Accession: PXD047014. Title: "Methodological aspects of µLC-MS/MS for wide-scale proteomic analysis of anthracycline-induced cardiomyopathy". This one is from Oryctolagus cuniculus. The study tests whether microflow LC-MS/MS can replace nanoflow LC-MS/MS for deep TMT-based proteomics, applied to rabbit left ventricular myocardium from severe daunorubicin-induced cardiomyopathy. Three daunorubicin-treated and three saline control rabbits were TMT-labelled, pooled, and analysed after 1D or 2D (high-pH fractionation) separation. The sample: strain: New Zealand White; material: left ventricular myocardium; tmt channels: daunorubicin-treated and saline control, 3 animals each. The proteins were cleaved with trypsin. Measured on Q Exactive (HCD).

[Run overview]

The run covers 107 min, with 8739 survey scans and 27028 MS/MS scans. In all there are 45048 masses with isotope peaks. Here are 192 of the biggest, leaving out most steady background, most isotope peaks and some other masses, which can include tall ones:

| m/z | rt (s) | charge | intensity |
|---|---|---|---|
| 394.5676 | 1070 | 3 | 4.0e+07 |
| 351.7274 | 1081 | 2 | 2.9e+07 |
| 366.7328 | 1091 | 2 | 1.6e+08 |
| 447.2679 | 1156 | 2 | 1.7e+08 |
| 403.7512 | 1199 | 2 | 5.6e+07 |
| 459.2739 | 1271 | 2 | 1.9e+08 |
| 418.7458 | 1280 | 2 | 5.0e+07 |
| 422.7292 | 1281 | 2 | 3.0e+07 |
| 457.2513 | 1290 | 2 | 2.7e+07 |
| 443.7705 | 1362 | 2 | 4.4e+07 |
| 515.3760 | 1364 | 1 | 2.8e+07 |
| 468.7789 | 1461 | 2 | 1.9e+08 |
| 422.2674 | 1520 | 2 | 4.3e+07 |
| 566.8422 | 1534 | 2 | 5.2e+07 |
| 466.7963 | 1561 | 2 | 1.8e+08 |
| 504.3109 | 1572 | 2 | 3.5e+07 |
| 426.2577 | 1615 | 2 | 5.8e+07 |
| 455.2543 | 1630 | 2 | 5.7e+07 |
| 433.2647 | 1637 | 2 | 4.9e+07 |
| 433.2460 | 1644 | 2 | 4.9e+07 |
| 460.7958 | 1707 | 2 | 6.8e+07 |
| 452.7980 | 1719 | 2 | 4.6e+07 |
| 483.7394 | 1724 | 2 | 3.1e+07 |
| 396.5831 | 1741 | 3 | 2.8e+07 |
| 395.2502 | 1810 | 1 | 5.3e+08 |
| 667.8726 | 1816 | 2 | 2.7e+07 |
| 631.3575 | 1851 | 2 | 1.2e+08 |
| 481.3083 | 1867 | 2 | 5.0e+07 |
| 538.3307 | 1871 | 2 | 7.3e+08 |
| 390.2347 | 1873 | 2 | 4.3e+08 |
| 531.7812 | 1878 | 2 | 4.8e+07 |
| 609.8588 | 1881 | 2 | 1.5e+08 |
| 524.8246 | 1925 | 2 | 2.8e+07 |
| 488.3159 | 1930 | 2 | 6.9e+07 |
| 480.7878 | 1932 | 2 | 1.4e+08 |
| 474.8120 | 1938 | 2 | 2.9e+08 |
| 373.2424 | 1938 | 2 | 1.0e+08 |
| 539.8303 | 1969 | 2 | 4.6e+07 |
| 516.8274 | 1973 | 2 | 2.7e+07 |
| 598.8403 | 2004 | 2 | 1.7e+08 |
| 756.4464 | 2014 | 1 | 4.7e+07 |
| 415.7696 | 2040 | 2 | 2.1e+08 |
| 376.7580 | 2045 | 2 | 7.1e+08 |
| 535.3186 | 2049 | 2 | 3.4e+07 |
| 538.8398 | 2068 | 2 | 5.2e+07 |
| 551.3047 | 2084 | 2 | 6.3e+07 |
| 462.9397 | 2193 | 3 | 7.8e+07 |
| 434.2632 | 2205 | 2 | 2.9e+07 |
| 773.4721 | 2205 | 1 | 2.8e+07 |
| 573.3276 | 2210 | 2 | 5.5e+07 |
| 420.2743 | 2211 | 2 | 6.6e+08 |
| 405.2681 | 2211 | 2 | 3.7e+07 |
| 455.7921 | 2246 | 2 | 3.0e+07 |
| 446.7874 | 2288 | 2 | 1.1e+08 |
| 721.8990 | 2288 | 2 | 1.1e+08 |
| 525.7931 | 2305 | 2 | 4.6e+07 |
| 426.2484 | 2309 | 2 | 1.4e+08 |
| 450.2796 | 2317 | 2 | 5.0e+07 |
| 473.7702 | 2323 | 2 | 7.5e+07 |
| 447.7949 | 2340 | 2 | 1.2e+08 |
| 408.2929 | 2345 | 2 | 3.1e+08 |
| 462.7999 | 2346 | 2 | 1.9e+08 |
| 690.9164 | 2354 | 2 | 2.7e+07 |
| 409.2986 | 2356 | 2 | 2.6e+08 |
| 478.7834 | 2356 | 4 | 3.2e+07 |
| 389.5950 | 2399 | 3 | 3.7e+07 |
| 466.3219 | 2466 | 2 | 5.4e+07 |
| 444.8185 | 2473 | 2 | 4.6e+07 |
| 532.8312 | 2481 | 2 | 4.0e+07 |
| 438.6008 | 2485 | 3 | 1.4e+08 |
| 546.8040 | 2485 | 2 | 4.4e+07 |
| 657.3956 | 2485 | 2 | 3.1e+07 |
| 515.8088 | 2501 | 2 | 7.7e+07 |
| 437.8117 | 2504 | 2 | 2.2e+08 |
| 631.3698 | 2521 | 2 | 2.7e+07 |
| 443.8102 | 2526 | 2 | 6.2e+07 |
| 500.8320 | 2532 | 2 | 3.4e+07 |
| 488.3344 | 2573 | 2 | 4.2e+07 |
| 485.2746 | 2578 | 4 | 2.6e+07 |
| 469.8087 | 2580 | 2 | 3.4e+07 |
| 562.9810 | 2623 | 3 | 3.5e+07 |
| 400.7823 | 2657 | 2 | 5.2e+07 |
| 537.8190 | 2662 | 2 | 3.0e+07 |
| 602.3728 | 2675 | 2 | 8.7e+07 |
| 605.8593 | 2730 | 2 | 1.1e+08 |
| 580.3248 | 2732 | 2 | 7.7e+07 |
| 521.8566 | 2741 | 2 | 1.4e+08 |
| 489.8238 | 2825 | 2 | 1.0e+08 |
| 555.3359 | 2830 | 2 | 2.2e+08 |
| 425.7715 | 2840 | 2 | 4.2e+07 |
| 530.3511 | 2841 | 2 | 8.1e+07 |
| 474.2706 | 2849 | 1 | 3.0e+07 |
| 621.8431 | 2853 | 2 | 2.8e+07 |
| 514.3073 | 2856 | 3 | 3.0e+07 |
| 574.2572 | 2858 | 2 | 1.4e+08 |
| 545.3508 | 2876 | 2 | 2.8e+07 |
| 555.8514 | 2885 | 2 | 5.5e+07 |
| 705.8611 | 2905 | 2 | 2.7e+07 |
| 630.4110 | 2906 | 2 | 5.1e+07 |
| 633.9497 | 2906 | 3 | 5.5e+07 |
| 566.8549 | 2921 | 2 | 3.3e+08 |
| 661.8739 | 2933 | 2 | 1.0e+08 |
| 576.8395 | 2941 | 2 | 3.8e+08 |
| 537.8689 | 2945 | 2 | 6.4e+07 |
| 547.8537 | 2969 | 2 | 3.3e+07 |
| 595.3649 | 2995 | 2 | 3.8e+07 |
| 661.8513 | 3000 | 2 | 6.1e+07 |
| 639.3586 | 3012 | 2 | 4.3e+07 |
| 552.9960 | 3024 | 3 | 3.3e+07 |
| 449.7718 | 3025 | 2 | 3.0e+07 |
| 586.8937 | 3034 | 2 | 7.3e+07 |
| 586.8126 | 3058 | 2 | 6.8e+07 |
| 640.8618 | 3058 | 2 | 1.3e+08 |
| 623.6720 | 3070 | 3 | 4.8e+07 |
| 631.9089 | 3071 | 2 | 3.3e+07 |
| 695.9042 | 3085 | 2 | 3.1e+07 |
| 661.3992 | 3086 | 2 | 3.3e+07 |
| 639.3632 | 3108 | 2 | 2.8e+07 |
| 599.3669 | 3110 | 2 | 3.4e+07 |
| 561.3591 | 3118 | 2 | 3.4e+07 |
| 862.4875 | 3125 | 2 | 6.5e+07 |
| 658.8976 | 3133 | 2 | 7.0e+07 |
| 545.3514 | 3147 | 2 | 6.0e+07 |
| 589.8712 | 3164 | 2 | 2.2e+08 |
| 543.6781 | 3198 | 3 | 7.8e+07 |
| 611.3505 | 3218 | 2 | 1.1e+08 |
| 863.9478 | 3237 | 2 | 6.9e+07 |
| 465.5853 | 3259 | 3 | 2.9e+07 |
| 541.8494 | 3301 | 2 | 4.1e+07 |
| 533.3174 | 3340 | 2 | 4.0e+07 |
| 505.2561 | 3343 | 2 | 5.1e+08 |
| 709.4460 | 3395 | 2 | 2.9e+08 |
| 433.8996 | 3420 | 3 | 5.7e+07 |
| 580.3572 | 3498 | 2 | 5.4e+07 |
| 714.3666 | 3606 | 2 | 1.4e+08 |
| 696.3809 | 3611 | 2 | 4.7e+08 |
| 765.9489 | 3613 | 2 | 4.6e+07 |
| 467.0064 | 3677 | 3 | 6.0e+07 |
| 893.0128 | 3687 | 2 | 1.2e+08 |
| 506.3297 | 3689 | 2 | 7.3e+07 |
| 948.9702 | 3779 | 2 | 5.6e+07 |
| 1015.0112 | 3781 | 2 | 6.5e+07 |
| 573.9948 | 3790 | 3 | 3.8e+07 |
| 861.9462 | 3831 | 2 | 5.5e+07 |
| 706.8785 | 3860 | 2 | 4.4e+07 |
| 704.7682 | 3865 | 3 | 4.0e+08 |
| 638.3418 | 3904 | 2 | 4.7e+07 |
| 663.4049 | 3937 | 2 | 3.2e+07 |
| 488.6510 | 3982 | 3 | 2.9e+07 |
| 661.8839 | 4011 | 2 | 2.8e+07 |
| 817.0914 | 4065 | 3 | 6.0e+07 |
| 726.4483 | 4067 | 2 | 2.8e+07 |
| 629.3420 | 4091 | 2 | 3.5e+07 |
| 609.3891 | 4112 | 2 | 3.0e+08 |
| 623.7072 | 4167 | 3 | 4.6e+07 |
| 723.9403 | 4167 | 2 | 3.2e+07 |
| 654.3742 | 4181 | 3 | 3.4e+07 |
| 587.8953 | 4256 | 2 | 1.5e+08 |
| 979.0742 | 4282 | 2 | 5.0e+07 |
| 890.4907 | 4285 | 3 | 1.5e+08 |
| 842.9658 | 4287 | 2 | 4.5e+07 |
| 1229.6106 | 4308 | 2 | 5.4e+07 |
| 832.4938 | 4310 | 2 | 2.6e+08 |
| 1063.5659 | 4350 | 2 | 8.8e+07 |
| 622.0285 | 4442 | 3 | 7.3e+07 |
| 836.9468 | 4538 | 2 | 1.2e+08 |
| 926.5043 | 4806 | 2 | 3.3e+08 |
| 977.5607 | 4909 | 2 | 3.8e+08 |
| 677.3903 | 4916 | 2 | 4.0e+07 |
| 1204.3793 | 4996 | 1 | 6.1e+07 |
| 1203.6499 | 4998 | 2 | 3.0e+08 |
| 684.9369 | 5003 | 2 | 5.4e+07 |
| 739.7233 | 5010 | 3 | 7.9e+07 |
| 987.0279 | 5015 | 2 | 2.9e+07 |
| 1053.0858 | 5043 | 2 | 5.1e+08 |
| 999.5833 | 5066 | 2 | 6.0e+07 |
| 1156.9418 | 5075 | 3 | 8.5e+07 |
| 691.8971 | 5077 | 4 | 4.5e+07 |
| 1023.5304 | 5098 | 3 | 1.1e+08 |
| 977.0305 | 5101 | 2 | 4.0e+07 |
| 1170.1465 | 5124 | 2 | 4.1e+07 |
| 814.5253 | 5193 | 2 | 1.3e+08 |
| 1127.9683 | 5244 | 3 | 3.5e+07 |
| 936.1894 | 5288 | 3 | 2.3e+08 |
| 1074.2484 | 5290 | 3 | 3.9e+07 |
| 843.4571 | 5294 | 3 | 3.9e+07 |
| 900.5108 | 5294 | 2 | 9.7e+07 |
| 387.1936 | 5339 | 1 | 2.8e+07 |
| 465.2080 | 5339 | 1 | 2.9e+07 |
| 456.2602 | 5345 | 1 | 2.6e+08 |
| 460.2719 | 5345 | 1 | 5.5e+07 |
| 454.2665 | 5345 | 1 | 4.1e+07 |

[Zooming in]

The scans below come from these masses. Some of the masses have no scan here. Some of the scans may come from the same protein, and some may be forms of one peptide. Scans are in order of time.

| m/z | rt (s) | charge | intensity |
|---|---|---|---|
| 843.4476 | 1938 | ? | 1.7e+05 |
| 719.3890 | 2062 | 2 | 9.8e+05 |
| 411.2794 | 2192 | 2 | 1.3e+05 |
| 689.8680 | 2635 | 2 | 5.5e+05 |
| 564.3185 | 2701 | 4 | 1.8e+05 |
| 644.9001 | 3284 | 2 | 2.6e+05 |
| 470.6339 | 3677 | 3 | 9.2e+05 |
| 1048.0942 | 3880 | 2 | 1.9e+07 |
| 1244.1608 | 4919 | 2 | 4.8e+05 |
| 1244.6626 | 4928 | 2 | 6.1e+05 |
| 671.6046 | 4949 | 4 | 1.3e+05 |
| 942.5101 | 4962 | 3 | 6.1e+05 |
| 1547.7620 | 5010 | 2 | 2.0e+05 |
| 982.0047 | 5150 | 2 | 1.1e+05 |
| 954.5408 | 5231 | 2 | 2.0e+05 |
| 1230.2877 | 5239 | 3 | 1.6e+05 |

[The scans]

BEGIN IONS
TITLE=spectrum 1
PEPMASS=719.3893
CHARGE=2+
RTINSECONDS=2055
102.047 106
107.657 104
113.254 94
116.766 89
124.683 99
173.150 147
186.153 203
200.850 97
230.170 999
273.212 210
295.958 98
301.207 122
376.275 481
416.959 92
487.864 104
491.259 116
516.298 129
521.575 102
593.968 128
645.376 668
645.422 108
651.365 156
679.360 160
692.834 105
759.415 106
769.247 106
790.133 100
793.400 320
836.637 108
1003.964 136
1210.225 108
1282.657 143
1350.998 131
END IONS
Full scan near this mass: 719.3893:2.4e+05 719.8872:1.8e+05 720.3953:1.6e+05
Proposed peptides:
  (+229.16)-ATNYNPGDK(+229.16): 98%
Source protein: Lysozyme C (LYZ, P16973)
Ion assignments: y(1) +K(+229.16) 376.275, y(4) +PGD 645.376, y(5) +N 759.415, b(1) +(+229.16)-A 301.207, b(3) +TN 516.298, b(4) +Y 679.360, b(5) +N 793.400, a(1) 273.212, a(4) 651.365, intact tag 230.170

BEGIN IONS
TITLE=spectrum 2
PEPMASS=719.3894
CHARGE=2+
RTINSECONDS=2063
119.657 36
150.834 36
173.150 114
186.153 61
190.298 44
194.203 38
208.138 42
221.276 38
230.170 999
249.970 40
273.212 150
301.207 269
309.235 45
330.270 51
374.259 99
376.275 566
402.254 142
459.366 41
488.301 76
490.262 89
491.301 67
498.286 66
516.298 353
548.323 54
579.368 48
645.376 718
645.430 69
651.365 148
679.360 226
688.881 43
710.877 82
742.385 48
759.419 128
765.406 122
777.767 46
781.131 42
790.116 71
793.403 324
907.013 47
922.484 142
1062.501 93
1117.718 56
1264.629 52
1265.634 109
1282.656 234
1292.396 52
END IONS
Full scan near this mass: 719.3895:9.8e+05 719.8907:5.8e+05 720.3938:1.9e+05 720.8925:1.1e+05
Same precursor as scan 1 and at about the same time. Shared peaks include that scan's b(1), b(3), b(4), b(5), y(1), y(4) and y(5).
Proposed peptides:
  (+229.16)-ATNYNPGDK(+229.16): 99%
Source protein: Lysozyme C (LYZ, P16973)
Ion assignments: y(1) +K(+229.16) 376.275, y(2) +D 491.301, y(3) +G 548.323, y(4) +P 645.376, y(5) +N 759.419, y(6) +Y 922.484, b(1) +(+229.16)-A 301.207, b(2) +T 402.254, b(3) +N 516.298, b(4) +Y 679.360, b(5) +N 793.403, b(8) +PGD 1062.501, y(5)-NH3 742.385, b(3)-H2O 498.286, a(1) 273.212, a(2) 374.259, a(3) 488.301, a(4) 651.365, a(5) 765.406, precursor-NH3++ 710.877, intact tag 230.170

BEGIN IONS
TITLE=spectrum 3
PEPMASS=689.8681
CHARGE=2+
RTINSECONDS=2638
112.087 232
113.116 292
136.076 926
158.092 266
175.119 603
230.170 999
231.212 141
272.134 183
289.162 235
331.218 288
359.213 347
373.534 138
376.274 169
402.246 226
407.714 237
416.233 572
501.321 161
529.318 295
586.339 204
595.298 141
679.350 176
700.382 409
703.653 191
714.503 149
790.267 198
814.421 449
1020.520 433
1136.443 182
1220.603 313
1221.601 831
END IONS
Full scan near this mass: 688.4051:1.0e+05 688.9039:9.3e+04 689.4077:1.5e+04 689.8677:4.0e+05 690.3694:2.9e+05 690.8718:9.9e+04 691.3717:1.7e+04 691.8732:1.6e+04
Proposed peptides:
  (+229.16)-EGLGNNYLGGR: 99%
Source protein: FAD-dependent oxidoreductase domain-containing protein 1 (FOXRED1, G1TQY0)
Ion assignments: y(1) +R 175.119, y(3) +GG 289.162, y(4) +L 402.246, y(6) +NY 679.350, y(10) 1020.520, b(1) +(+229.16)-E 359.213, b(2) +G 416.233, b(3) +L 529.318, b(4) +G 586.339, b(5) +N 700.382, b(6) +N 814.421, y(1)-NH3 158.092, y(3)-NH3 272.134, a(1) 331.218, a(3) 501.321, R-NH3 immonium 112.087, Y immonium 136.076, intact tag 230.170

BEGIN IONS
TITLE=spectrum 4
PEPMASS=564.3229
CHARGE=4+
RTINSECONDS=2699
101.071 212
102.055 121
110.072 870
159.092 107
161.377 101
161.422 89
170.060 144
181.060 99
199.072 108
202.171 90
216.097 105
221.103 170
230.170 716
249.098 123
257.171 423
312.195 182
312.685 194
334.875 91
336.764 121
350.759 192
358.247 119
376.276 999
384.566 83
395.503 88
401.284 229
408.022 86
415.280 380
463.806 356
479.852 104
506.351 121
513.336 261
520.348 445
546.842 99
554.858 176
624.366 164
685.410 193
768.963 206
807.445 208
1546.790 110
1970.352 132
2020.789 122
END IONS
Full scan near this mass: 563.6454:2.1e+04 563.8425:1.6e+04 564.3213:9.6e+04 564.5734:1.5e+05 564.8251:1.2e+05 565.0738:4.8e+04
Proposed peptides:
  (+229.16)-K(+229.16)LEPLSQDEDQHK(+229.16): 99%
Source protein: Deoxyhypusine synthase (DHPS, G1SPS6)
Ion assignments: y(1) +K(+229.16) 376.276, y(2) +H 513.336, y(2)++ 257.171, b(2)++ +(+229.16)-K(+229.16)L 350.759, b(3)++ +E 415.280, b(4)++ +P 463.806, b(5)++ +L 520.348, b(8)++ +SQD 685.410, b(10)++ +ED 807.445, y(3)-NH3 624.366, y(3)-NH3++ 312.685, b(6)-H2O++ 554.858, internal SQ 216.097, Q immonium 101.071, E immonium 102.055, H immonium 110.072, intact tag 230.170

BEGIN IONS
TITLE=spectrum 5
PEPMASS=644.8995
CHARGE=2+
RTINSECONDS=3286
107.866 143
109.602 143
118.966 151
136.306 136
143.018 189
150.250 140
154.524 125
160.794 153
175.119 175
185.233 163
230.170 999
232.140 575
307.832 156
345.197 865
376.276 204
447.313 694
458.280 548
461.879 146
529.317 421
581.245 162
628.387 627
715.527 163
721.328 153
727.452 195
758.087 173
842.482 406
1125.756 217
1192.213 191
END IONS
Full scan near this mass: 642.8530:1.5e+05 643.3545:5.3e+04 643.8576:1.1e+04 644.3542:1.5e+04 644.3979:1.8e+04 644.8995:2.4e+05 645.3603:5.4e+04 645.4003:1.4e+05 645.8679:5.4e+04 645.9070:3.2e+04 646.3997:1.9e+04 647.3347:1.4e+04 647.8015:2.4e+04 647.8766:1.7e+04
Proposed peptides:
  (+229.16)-DLAVVDAK(+229.16): 95%
Source protein: Exocyst complex component 1 (EXOC1, A0A5F9C167)
Ion assignments: y(1) +K(+229.16) 376.276, y(2) +A 447.313, b(1) +(+229.16)-D 345.197, b(2) +L 458.280, b(3) +A 529.317, b(4) +V 628.387, b(5) +V 727.452, b(6) +D 842.482, intact tag 230.170

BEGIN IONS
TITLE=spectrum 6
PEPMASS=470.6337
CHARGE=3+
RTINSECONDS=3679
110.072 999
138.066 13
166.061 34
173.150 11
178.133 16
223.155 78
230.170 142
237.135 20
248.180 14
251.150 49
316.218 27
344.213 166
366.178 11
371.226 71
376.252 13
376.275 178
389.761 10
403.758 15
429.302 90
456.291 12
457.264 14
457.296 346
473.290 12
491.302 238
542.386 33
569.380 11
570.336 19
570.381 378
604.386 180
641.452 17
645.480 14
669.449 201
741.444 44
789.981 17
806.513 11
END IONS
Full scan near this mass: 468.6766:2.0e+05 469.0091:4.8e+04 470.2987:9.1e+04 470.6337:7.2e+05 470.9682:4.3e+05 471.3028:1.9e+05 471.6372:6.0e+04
Proposed peptides:
  (+229.16)-NLLVHLDK(+229.16): 99%
Source protein: GB1/RHD3-type G domain-containing protein (LOC100347754, G1SKC9)
Ion assignments: y(1) +K(+229.16) 376.275, y(2) +D 491.302, y(3) +L 604.386, y(4) +H 741.444, y(4)++ 371.226, b(1) +(+229.16)-N 344.213, b(2) +L 457.296, b(3) +L 570.381, b(4) +V 669.449, b(5) +H 806.513, b(5)++ 403.758, y(2)-H2O 473.290, a(1) 316.218, a(2) 429.302, a(3) 542.386, a(4) 641.452, internal HL-CO 223.155, internal VH 237.135, internal HL 251.150, internal HLD 366.178, H immonium 110.072, intact tag 230.170

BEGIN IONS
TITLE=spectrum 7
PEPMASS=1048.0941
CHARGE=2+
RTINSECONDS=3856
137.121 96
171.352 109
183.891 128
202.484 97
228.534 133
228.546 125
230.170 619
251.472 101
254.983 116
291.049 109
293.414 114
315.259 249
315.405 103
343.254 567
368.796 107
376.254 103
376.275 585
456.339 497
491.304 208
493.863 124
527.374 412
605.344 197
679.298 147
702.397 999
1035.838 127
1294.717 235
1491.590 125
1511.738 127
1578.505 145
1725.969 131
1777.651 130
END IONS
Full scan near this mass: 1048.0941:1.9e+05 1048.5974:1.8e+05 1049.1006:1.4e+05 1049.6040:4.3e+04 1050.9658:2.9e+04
Proposed peptides:
  (+229.16)-LIAPVADNEAAVPNN(+0.98)K(+229.16): 98%
Source protein: L-lactate dehydrogenase (LDHB, A0A5F9DPL1)
Ion assignments: y(1) +K(+229.16) 376.275, y(2) +N(+0.98) 491.304, y(3) +N 605.344, y(4) +P 702.397, b(1) +(+229.16)-L 343.254, b(2) +I 456.339, b(3) +A 527.374, b(11) 1294.717, a(1) 315.259, intact tag 230.170

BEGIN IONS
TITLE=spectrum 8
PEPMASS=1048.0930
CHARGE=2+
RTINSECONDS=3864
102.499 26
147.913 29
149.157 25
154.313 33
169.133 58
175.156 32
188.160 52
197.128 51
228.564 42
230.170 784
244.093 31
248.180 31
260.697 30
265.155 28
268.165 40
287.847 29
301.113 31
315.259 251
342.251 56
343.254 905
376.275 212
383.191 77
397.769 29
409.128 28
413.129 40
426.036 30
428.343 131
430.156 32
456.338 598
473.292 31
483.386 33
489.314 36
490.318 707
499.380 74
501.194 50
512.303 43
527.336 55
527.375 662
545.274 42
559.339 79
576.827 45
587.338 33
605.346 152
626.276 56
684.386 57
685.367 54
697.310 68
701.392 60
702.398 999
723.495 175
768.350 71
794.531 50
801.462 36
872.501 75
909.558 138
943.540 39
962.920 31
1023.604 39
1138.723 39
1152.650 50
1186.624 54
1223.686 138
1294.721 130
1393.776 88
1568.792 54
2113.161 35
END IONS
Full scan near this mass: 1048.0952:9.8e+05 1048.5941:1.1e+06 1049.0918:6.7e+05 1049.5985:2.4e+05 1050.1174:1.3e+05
The same precursor as scan 7 and at about the same time. A modification may sit on another residue here, which would move the fragments between the two sites. Shared peaks include scan 7's b(1), b(2), b(3), b(11), y(1), y(3) and y(4).
Proposed peptides:
  (+229.16)-LIAPVADNEAAVPN(+0.98)NK(+229.16): 99%
Source protein: L-lactate dehydrogenase (LDHB, A0A5F9DPL1)
Ion assignments: y(1) +K(+229.16) 376.275, y(2) +N 490.318, y(3) +N(+0.98) 605.346, y(4) +P 702.398, y(5) +V 801.462, y(6) +A 872.501, y(7) +A 943.540, y(9) +NE 1186.624, b(1) +(+229.16)-L 343.254, b(2) +I 456.338, b(3) +A 527.375, b(5) +PV 723.495, b(6) +A 794.531, b(7) +D 909.558, b(8) +N 1023.604, b(9) +E 1152.650, b(10) +A 1223.686, b(11) +A 1294.721, b(12) +V 1393.776, y(2)-NH3 473.292, y(3)-H2O 587.338, y(4)-H2O 684.386, y(4)-NH3 685.367, a(1) 315.259, a(2) 428.343, a(3) 499.380, internal PV-CO 169.133, internal PV 197.128, internal NE 244.093, internal APV 268.165, internal ADN 301.113, internal PVAD 383.191, internal ADNE 430.156, internal PVADNE 626.276, intact tag 230.170

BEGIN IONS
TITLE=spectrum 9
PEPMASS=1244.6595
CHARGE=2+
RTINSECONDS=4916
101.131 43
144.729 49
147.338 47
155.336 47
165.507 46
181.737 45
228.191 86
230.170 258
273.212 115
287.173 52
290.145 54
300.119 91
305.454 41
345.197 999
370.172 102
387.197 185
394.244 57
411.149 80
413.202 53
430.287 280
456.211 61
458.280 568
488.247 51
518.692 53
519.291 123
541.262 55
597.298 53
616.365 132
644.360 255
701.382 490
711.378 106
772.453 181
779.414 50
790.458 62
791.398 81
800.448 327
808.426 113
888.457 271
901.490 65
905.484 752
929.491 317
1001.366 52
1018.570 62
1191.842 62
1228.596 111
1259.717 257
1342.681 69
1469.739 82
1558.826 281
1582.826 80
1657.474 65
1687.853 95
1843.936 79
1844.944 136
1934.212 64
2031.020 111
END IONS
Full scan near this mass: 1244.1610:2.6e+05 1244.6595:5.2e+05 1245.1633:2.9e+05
Proposed peptides:
  (+229.16)-DIWGVEPSDLQIPPPNIPRD selected as M+1: 99%
Source protein: Alpha-1,4 glucan phosphorylase (PYGB, G1SIB9)
Ion assignments: y(2) +RD 290.145, y(3) +P 387.197, y(6) +PNI 711.378, y(7) +P 808.426, y(8) +P 905.484, y(9) +I 1018.570, y(11) +LQ 1259.717, y(14) +PSD 1558.826, y(15) +E 1687.853, y(17) +GV 1843.936, b(1) +(+229.16)-D 345.197, b(2) +I 458.280, b(3) +W 644.360, b(4) +G 701.382, b(5) +V 800.448, b(6) +E 929.491, b(9) +PSD 1228.596, b(11) +LQ 1469.739, b(12) +I 1582.826, y(3)-NH3 370.172, y(5)-NH3 597.298, y(7)-NH3 791.398, y(8)-NH3 888.457, a(2) 430.287, a(3) 616.365, a(5) 772.453, internal PSD 300.119, internal VEPS 413.202, internal PPPNI 519.291, internal PSDLQ 541.262, intact tag 230.170, y(17) 13C 1844.944

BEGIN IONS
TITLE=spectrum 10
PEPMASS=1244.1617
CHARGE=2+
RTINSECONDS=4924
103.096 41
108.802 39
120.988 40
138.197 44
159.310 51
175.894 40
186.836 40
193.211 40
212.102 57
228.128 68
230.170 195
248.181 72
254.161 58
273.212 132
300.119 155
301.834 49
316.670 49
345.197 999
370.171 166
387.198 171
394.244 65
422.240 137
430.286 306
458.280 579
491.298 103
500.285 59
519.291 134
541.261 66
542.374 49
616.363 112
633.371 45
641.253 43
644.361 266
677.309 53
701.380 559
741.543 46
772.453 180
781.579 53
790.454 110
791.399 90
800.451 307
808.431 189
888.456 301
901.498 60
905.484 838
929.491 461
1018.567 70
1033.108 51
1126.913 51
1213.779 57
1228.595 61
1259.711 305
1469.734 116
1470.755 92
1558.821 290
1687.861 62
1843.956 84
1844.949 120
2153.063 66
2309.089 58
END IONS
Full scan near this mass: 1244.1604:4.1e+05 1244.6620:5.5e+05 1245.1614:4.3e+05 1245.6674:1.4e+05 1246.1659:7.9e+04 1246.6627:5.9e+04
Proposed peptides:
  (+229.16)-DIWGVEPSDLQIPPPNIPRD: 99%
Source protein: Alpha-1,4 glucan phosphorylase (PYGB, G1SIB9)
Ion assignments: y(3) +PRD 387.198, y(4) +I 500.285, y(7) +PPN 808.431, y(8) +P 905.484, y(9) +I 1018.567, y(11) +LQ 1259.711, y(14) +PSD 1558.821, y(15) +E 1687.861, y(17) +GV 1843.956, b(1) +(+229.16)-D 345.197, b(2) +I 458.280, b(3) +W 644.361, b(4) +G 701.380, b(5) +V 800.451, b(6) +E 929.491, b(9) +PSD 1228.595, b(11) +LQ 1469.734, y(3)-NH3 370.171, y(7)-NH3 791.399, y(8)-NH3 888.456, a(2) 430.286, a(3) 616.363, a(5) 772.453, a(6) 901.498, internal PN 212.102, internal PR 254.161, internal PSD 300.119, internal PPNI 422.240, internal PPPNI 519.291, internal PSDLQ 541.261, intact tag 230.170, y(17) 13C 1844.949

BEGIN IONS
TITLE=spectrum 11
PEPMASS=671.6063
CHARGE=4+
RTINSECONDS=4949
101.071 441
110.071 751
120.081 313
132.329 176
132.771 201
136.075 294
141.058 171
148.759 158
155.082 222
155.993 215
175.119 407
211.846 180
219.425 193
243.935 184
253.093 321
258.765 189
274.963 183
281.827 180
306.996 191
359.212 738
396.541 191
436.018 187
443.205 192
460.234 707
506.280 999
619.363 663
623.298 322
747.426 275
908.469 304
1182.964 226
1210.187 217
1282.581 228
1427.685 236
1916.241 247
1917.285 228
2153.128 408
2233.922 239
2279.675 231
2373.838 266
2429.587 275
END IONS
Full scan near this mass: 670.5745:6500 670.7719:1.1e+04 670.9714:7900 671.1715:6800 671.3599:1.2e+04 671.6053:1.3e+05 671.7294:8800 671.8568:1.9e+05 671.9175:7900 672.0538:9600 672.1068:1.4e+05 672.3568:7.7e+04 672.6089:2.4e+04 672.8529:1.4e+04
Proposed peptides:
  (+229.16)-EFLQNLDALHDHLATIYPGMR: 90%
Source protein: Guanylate cyclase soluble subunit beta-1 (GUCY1B1, A0A5F9C2Q3)
Ion assignments: y(1) +R 175.119, y(4) +PGM 460.234, y(5) +Y 623.298, y(8) +ATI 908.469, b(1) +(+229.16)-E 359.212, b(2) +F 506.280, b(3) +L 619.363, b(4) +Q 747.426, y(4)-NH3 443.205, internal PG 155.082, internal HD 253.093, Q immonium 101.071, H immonium 110.071, F immonium 120.081, Y immonium 136.075

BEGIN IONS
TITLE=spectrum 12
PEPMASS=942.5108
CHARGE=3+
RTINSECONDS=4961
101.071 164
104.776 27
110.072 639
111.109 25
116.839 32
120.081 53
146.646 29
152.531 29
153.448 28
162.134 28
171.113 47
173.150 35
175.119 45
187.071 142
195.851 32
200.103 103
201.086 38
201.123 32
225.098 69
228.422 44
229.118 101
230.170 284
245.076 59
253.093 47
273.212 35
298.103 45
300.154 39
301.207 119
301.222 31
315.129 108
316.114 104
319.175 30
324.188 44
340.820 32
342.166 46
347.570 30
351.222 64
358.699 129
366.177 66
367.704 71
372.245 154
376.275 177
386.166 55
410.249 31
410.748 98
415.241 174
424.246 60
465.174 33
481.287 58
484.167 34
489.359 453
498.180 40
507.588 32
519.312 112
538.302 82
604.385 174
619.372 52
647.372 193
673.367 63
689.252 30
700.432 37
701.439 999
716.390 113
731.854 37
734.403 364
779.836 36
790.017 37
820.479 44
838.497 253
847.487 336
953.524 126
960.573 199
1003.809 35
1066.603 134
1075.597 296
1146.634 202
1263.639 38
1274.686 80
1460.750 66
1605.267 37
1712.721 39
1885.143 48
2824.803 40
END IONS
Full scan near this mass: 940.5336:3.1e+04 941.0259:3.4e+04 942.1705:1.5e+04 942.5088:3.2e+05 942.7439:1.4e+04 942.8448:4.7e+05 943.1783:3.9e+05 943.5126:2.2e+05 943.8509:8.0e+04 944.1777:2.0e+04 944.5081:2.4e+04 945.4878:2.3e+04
Proposed peptides:
  (+229.16)-AAFQSLLDAQADEAVLDHPDLK(+229.16): 99%
Source protein: COMM domain-containing protein 3 (COMMD3, G1SYY4)
Ion assignments: y(1) +K(+229.16) 376.275, y(2) +L 489.359, y(3) +D 604.385, y(4) +P 701.439, y(4)++ 351.222, y(5) +H 838.497, y(6) +D 953.524, y(7) +L 1066.603, b(1) +(+229.16)-A 301.207, b(2) +A 372.245, b(3) +F 519.312, b(4) +Q 647.372, b(5) +S 734.403, b(6) +L 847.487, b(7) +L 960.573, b(8) +D 1075.597, b(9) +A 1146.634, b(10) +Q 1274.686, b(12) +AD 1460.750, y(5)-H2O 820.479, y(5)-H2O++ 410.748, b(5)-H2O 716.390, a(1) 273.212, a(4) 619.372, internal AV 171.113, internal DA 187.071, internal AQ 200.103, internal EA 201.086, internal SL 201.123, internal DH-CO 225.098, internal LD 229.118, internal DE 245.076, internal DH 253.093, internal ADE-H2O 298.103, internal LDA 300.154, internal DAQ 315.129, internal ADE 316.114, internal LDH 366.177, internal DAQA 386.166, internal DHPD 465.174, Q immonium 101.071, H immonium 110.072, F immonium 120.081, intact tag 230.170

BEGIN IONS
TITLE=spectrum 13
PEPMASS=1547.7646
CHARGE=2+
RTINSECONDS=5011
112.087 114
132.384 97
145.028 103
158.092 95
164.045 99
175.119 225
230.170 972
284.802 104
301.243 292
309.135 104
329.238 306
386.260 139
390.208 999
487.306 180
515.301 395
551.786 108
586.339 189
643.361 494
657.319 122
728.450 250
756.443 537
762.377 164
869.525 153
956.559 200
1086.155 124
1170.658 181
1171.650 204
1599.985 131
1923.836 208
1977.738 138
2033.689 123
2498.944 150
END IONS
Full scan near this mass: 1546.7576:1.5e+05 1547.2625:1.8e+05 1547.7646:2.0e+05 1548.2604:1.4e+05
Proposed peptides:
  (+229.16)-VGEAGLLSVDC(+45.99)SEAGPGTLGLEAVSDSGAR selected as M+2: 90%
Source protein: Filamin B (FLNB, A0A5F9C4T1)
Ion assignments: y(1) +R 175.119, y(4) +SGA 390.208, y(8) 762.377, b(1) +(+229.16)-V 329.238, b(2) +G 386.260, b(3) +E 515.301, b(4) +A 586.339, b(5) +G 643.361, b(6) +L 756.443, b(7) +L 869.525, b(8) +S 956.559, b(10) +VD 1170.658, y(1)-NH3 158.092, a(1) 301.243, a(3) 487.306, a(6) 728.450, R-NH3 immonium 112.087, intact tag 230.170

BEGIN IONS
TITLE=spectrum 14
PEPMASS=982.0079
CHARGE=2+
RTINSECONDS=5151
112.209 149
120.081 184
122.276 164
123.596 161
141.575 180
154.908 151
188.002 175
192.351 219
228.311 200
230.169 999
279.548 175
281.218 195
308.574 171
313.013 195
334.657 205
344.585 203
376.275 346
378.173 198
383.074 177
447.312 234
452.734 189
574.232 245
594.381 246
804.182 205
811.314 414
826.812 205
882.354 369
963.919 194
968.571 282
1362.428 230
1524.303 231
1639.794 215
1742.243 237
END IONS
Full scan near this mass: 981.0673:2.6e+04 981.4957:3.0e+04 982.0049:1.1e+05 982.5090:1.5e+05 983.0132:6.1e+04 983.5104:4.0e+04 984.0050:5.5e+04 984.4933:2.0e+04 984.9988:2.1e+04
Proposed peptides:
  (+229.16)-SC(+45.99)ETDALINFFAK(+229.16): 99%
Source protein: SEC24 homolog D, COPII coat complex component (SEC24D, G1T534)
Ion assignments: y(1) +K(+229.16) 376.275, y(2) +A 447.312, y(3) +F 594.381, y(6) +INF 968.571, b(5) 811.314, b(6) +A 882.354, F immonium 120.081, intact tag 230.169

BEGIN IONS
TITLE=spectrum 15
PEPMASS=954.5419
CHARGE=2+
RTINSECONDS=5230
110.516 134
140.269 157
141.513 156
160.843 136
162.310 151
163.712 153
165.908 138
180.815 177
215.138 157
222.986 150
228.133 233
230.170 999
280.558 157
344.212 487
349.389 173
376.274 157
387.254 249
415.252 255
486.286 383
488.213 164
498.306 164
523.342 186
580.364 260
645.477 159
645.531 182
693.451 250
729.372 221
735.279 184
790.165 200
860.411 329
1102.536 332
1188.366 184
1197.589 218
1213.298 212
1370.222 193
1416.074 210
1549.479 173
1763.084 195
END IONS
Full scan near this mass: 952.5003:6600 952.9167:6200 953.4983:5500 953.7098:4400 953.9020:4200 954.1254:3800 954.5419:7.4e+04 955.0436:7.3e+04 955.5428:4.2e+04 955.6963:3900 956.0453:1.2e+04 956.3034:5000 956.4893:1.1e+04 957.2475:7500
Proposed peptides:
  (+229.16)-NAAENMLEILGFK(+229.16): 99%
Source protein: Double-stranded RNA-binding protein Staufen homolog 1 (STAU1, G1SQK0)
Ion assignments: y(1) +K(+229.16) 376.274, y(2) +F 523.342, y(3) +G 580.364, y(4) +L 693.451, b(1) +(+229.16)-N 344.212, b(2) +A 415.252, b(3) +A 486.286, b(5) +EN 729.372, b(6) +M 860.411, b(8) +LE 1102.536, a(2) 387.254, internal ENML 488.213, intact tag 230.170

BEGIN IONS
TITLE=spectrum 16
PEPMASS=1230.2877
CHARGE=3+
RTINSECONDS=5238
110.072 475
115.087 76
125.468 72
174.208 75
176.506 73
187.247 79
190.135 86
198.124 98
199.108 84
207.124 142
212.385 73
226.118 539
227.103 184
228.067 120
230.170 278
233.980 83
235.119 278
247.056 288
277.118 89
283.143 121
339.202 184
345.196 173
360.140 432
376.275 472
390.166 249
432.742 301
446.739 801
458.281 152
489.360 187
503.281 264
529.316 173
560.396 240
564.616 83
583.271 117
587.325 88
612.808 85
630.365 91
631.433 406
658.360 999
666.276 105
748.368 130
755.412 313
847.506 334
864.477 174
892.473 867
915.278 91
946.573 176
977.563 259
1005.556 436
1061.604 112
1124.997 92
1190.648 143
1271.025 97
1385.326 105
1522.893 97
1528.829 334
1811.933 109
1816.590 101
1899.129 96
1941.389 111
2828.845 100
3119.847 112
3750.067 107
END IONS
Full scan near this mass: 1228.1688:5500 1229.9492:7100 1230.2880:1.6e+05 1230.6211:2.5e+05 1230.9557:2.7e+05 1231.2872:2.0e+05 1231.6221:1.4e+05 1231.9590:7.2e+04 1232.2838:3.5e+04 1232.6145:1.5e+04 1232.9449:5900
Proposed peptides:
  (+229.16)-DIAEPHIPC(+45.99)LMPEYFEPQIEDVSEAALK(+229.16): 99%
Source protein: Small ribosomal subunit protein mS39 (G1SYR2)
Ion assignments: y(1) +K(+229.16) 376.275, y(2) +L 489.360, y(3) +A 560.396, y(4) +A 631.433, y(6) +SE 847.506, y(7) +V 946.573, y(8) +D 1061.604, y(9) +E 1190.648, y(12) +PQI 1528.829, b(1) +(+229.16)-D 345.196, b(2) +I 458.281, b(3) +A 529.316, b(4) +E 658.360, b(5) +P 755.412, b(6) +H 892.473, b(6)++ 446.739, b(7) +I 1005.556, b(7)++ 503.281, b(11)++ 748.368, a(4) 630.365, a(6) 864.477, a(7) 977.563, internal PQ-CO 198.124, internal EP-CO 199.108, internal PH-CO 207.124, internal PQ 226.118, internal EP 227.103, internal PH 235.119, internal PC(+45.99) 247.056, internal FE 277.118, internal PQI 339.202, internal IPC(+45.99) 360.140, internal PEY 390.166, internal PQIED 583.271, internal PEYFE 666.276, H immonium 110.072, intact tag 230.170

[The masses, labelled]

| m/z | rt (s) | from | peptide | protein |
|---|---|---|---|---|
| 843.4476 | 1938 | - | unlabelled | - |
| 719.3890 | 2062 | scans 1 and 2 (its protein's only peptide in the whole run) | (+229.16)-ATNYNPGDK(+229.16) | LYZ (rests on one peptide) |
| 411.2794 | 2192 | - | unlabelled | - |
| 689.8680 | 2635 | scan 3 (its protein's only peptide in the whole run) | (+229.16)-EGLGNNYLGGR | FOXRED1 (rests on one peptide) |
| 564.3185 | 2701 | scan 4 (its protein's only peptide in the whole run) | (+229.16)-K(+229.16)LEPLSQDEDQHK(+229.16) | DHPS (rests on one peptide) |
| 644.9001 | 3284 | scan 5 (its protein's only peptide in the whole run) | (+229.16)-DLAVVDAK(+229.16) | EXOC1 (rests on one peptide) |
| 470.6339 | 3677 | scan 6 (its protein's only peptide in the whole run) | (+229.16)-NLLVHLDK(+229.16) | GB1/RHD3-type G domain-containing protein (G1SKC9) (rests on one peptide) |
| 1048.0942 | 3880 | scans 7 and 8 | (+229.16)-LIAPVADNEAAVPN(+0.98)NK(+229.16) | LDHB |
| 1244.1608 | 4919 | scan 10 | (+229.16)-DIWGVEPSDLQIPPPNIPRD | PYGB |
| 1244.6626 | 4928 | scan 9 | (+229.16)-DIWGVEPSDLQIPPPNIPRD selected as M+1 | PYGB |
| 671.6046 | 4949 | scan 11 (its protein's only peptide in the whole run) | (+229.16)-EFLQNLDALHDHLATIYPGMR | GUCY1B1 (rests on one peptide) |
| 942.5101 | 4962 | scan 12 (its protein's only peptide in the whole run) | (+229.16)-AAFQSLLDAQADEAVLDHPDLK(+229.16) | COMMD3 (rests on one peptide) |
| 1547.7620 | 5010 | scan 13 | (+229.16)-VGEAGLLSVDC(+45.99)SEAGPGTLGLEAVSDSGAR selected as M+2 | FLNB |
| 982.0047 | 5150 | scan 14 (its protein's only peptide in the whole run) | (+229.16)-SC(+45.99)ETDALINFFAK(+229.16) | SEC24D (rests on one peptide) |
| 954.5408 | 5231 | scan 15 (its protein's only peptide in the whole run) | (+229.16)-NAAENMLEILGFK(+229.16) | STAU1 (rests on one peptide) |
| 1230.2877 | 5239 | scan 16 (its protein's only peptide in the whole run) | (+229.16)-DIAEPHIPC(+45.99)LMPEYFEPQIEDVSEAALK(+229.16) | Small ribosomal subunit protein mS39 (G1SYR2) (rests on one peptide) |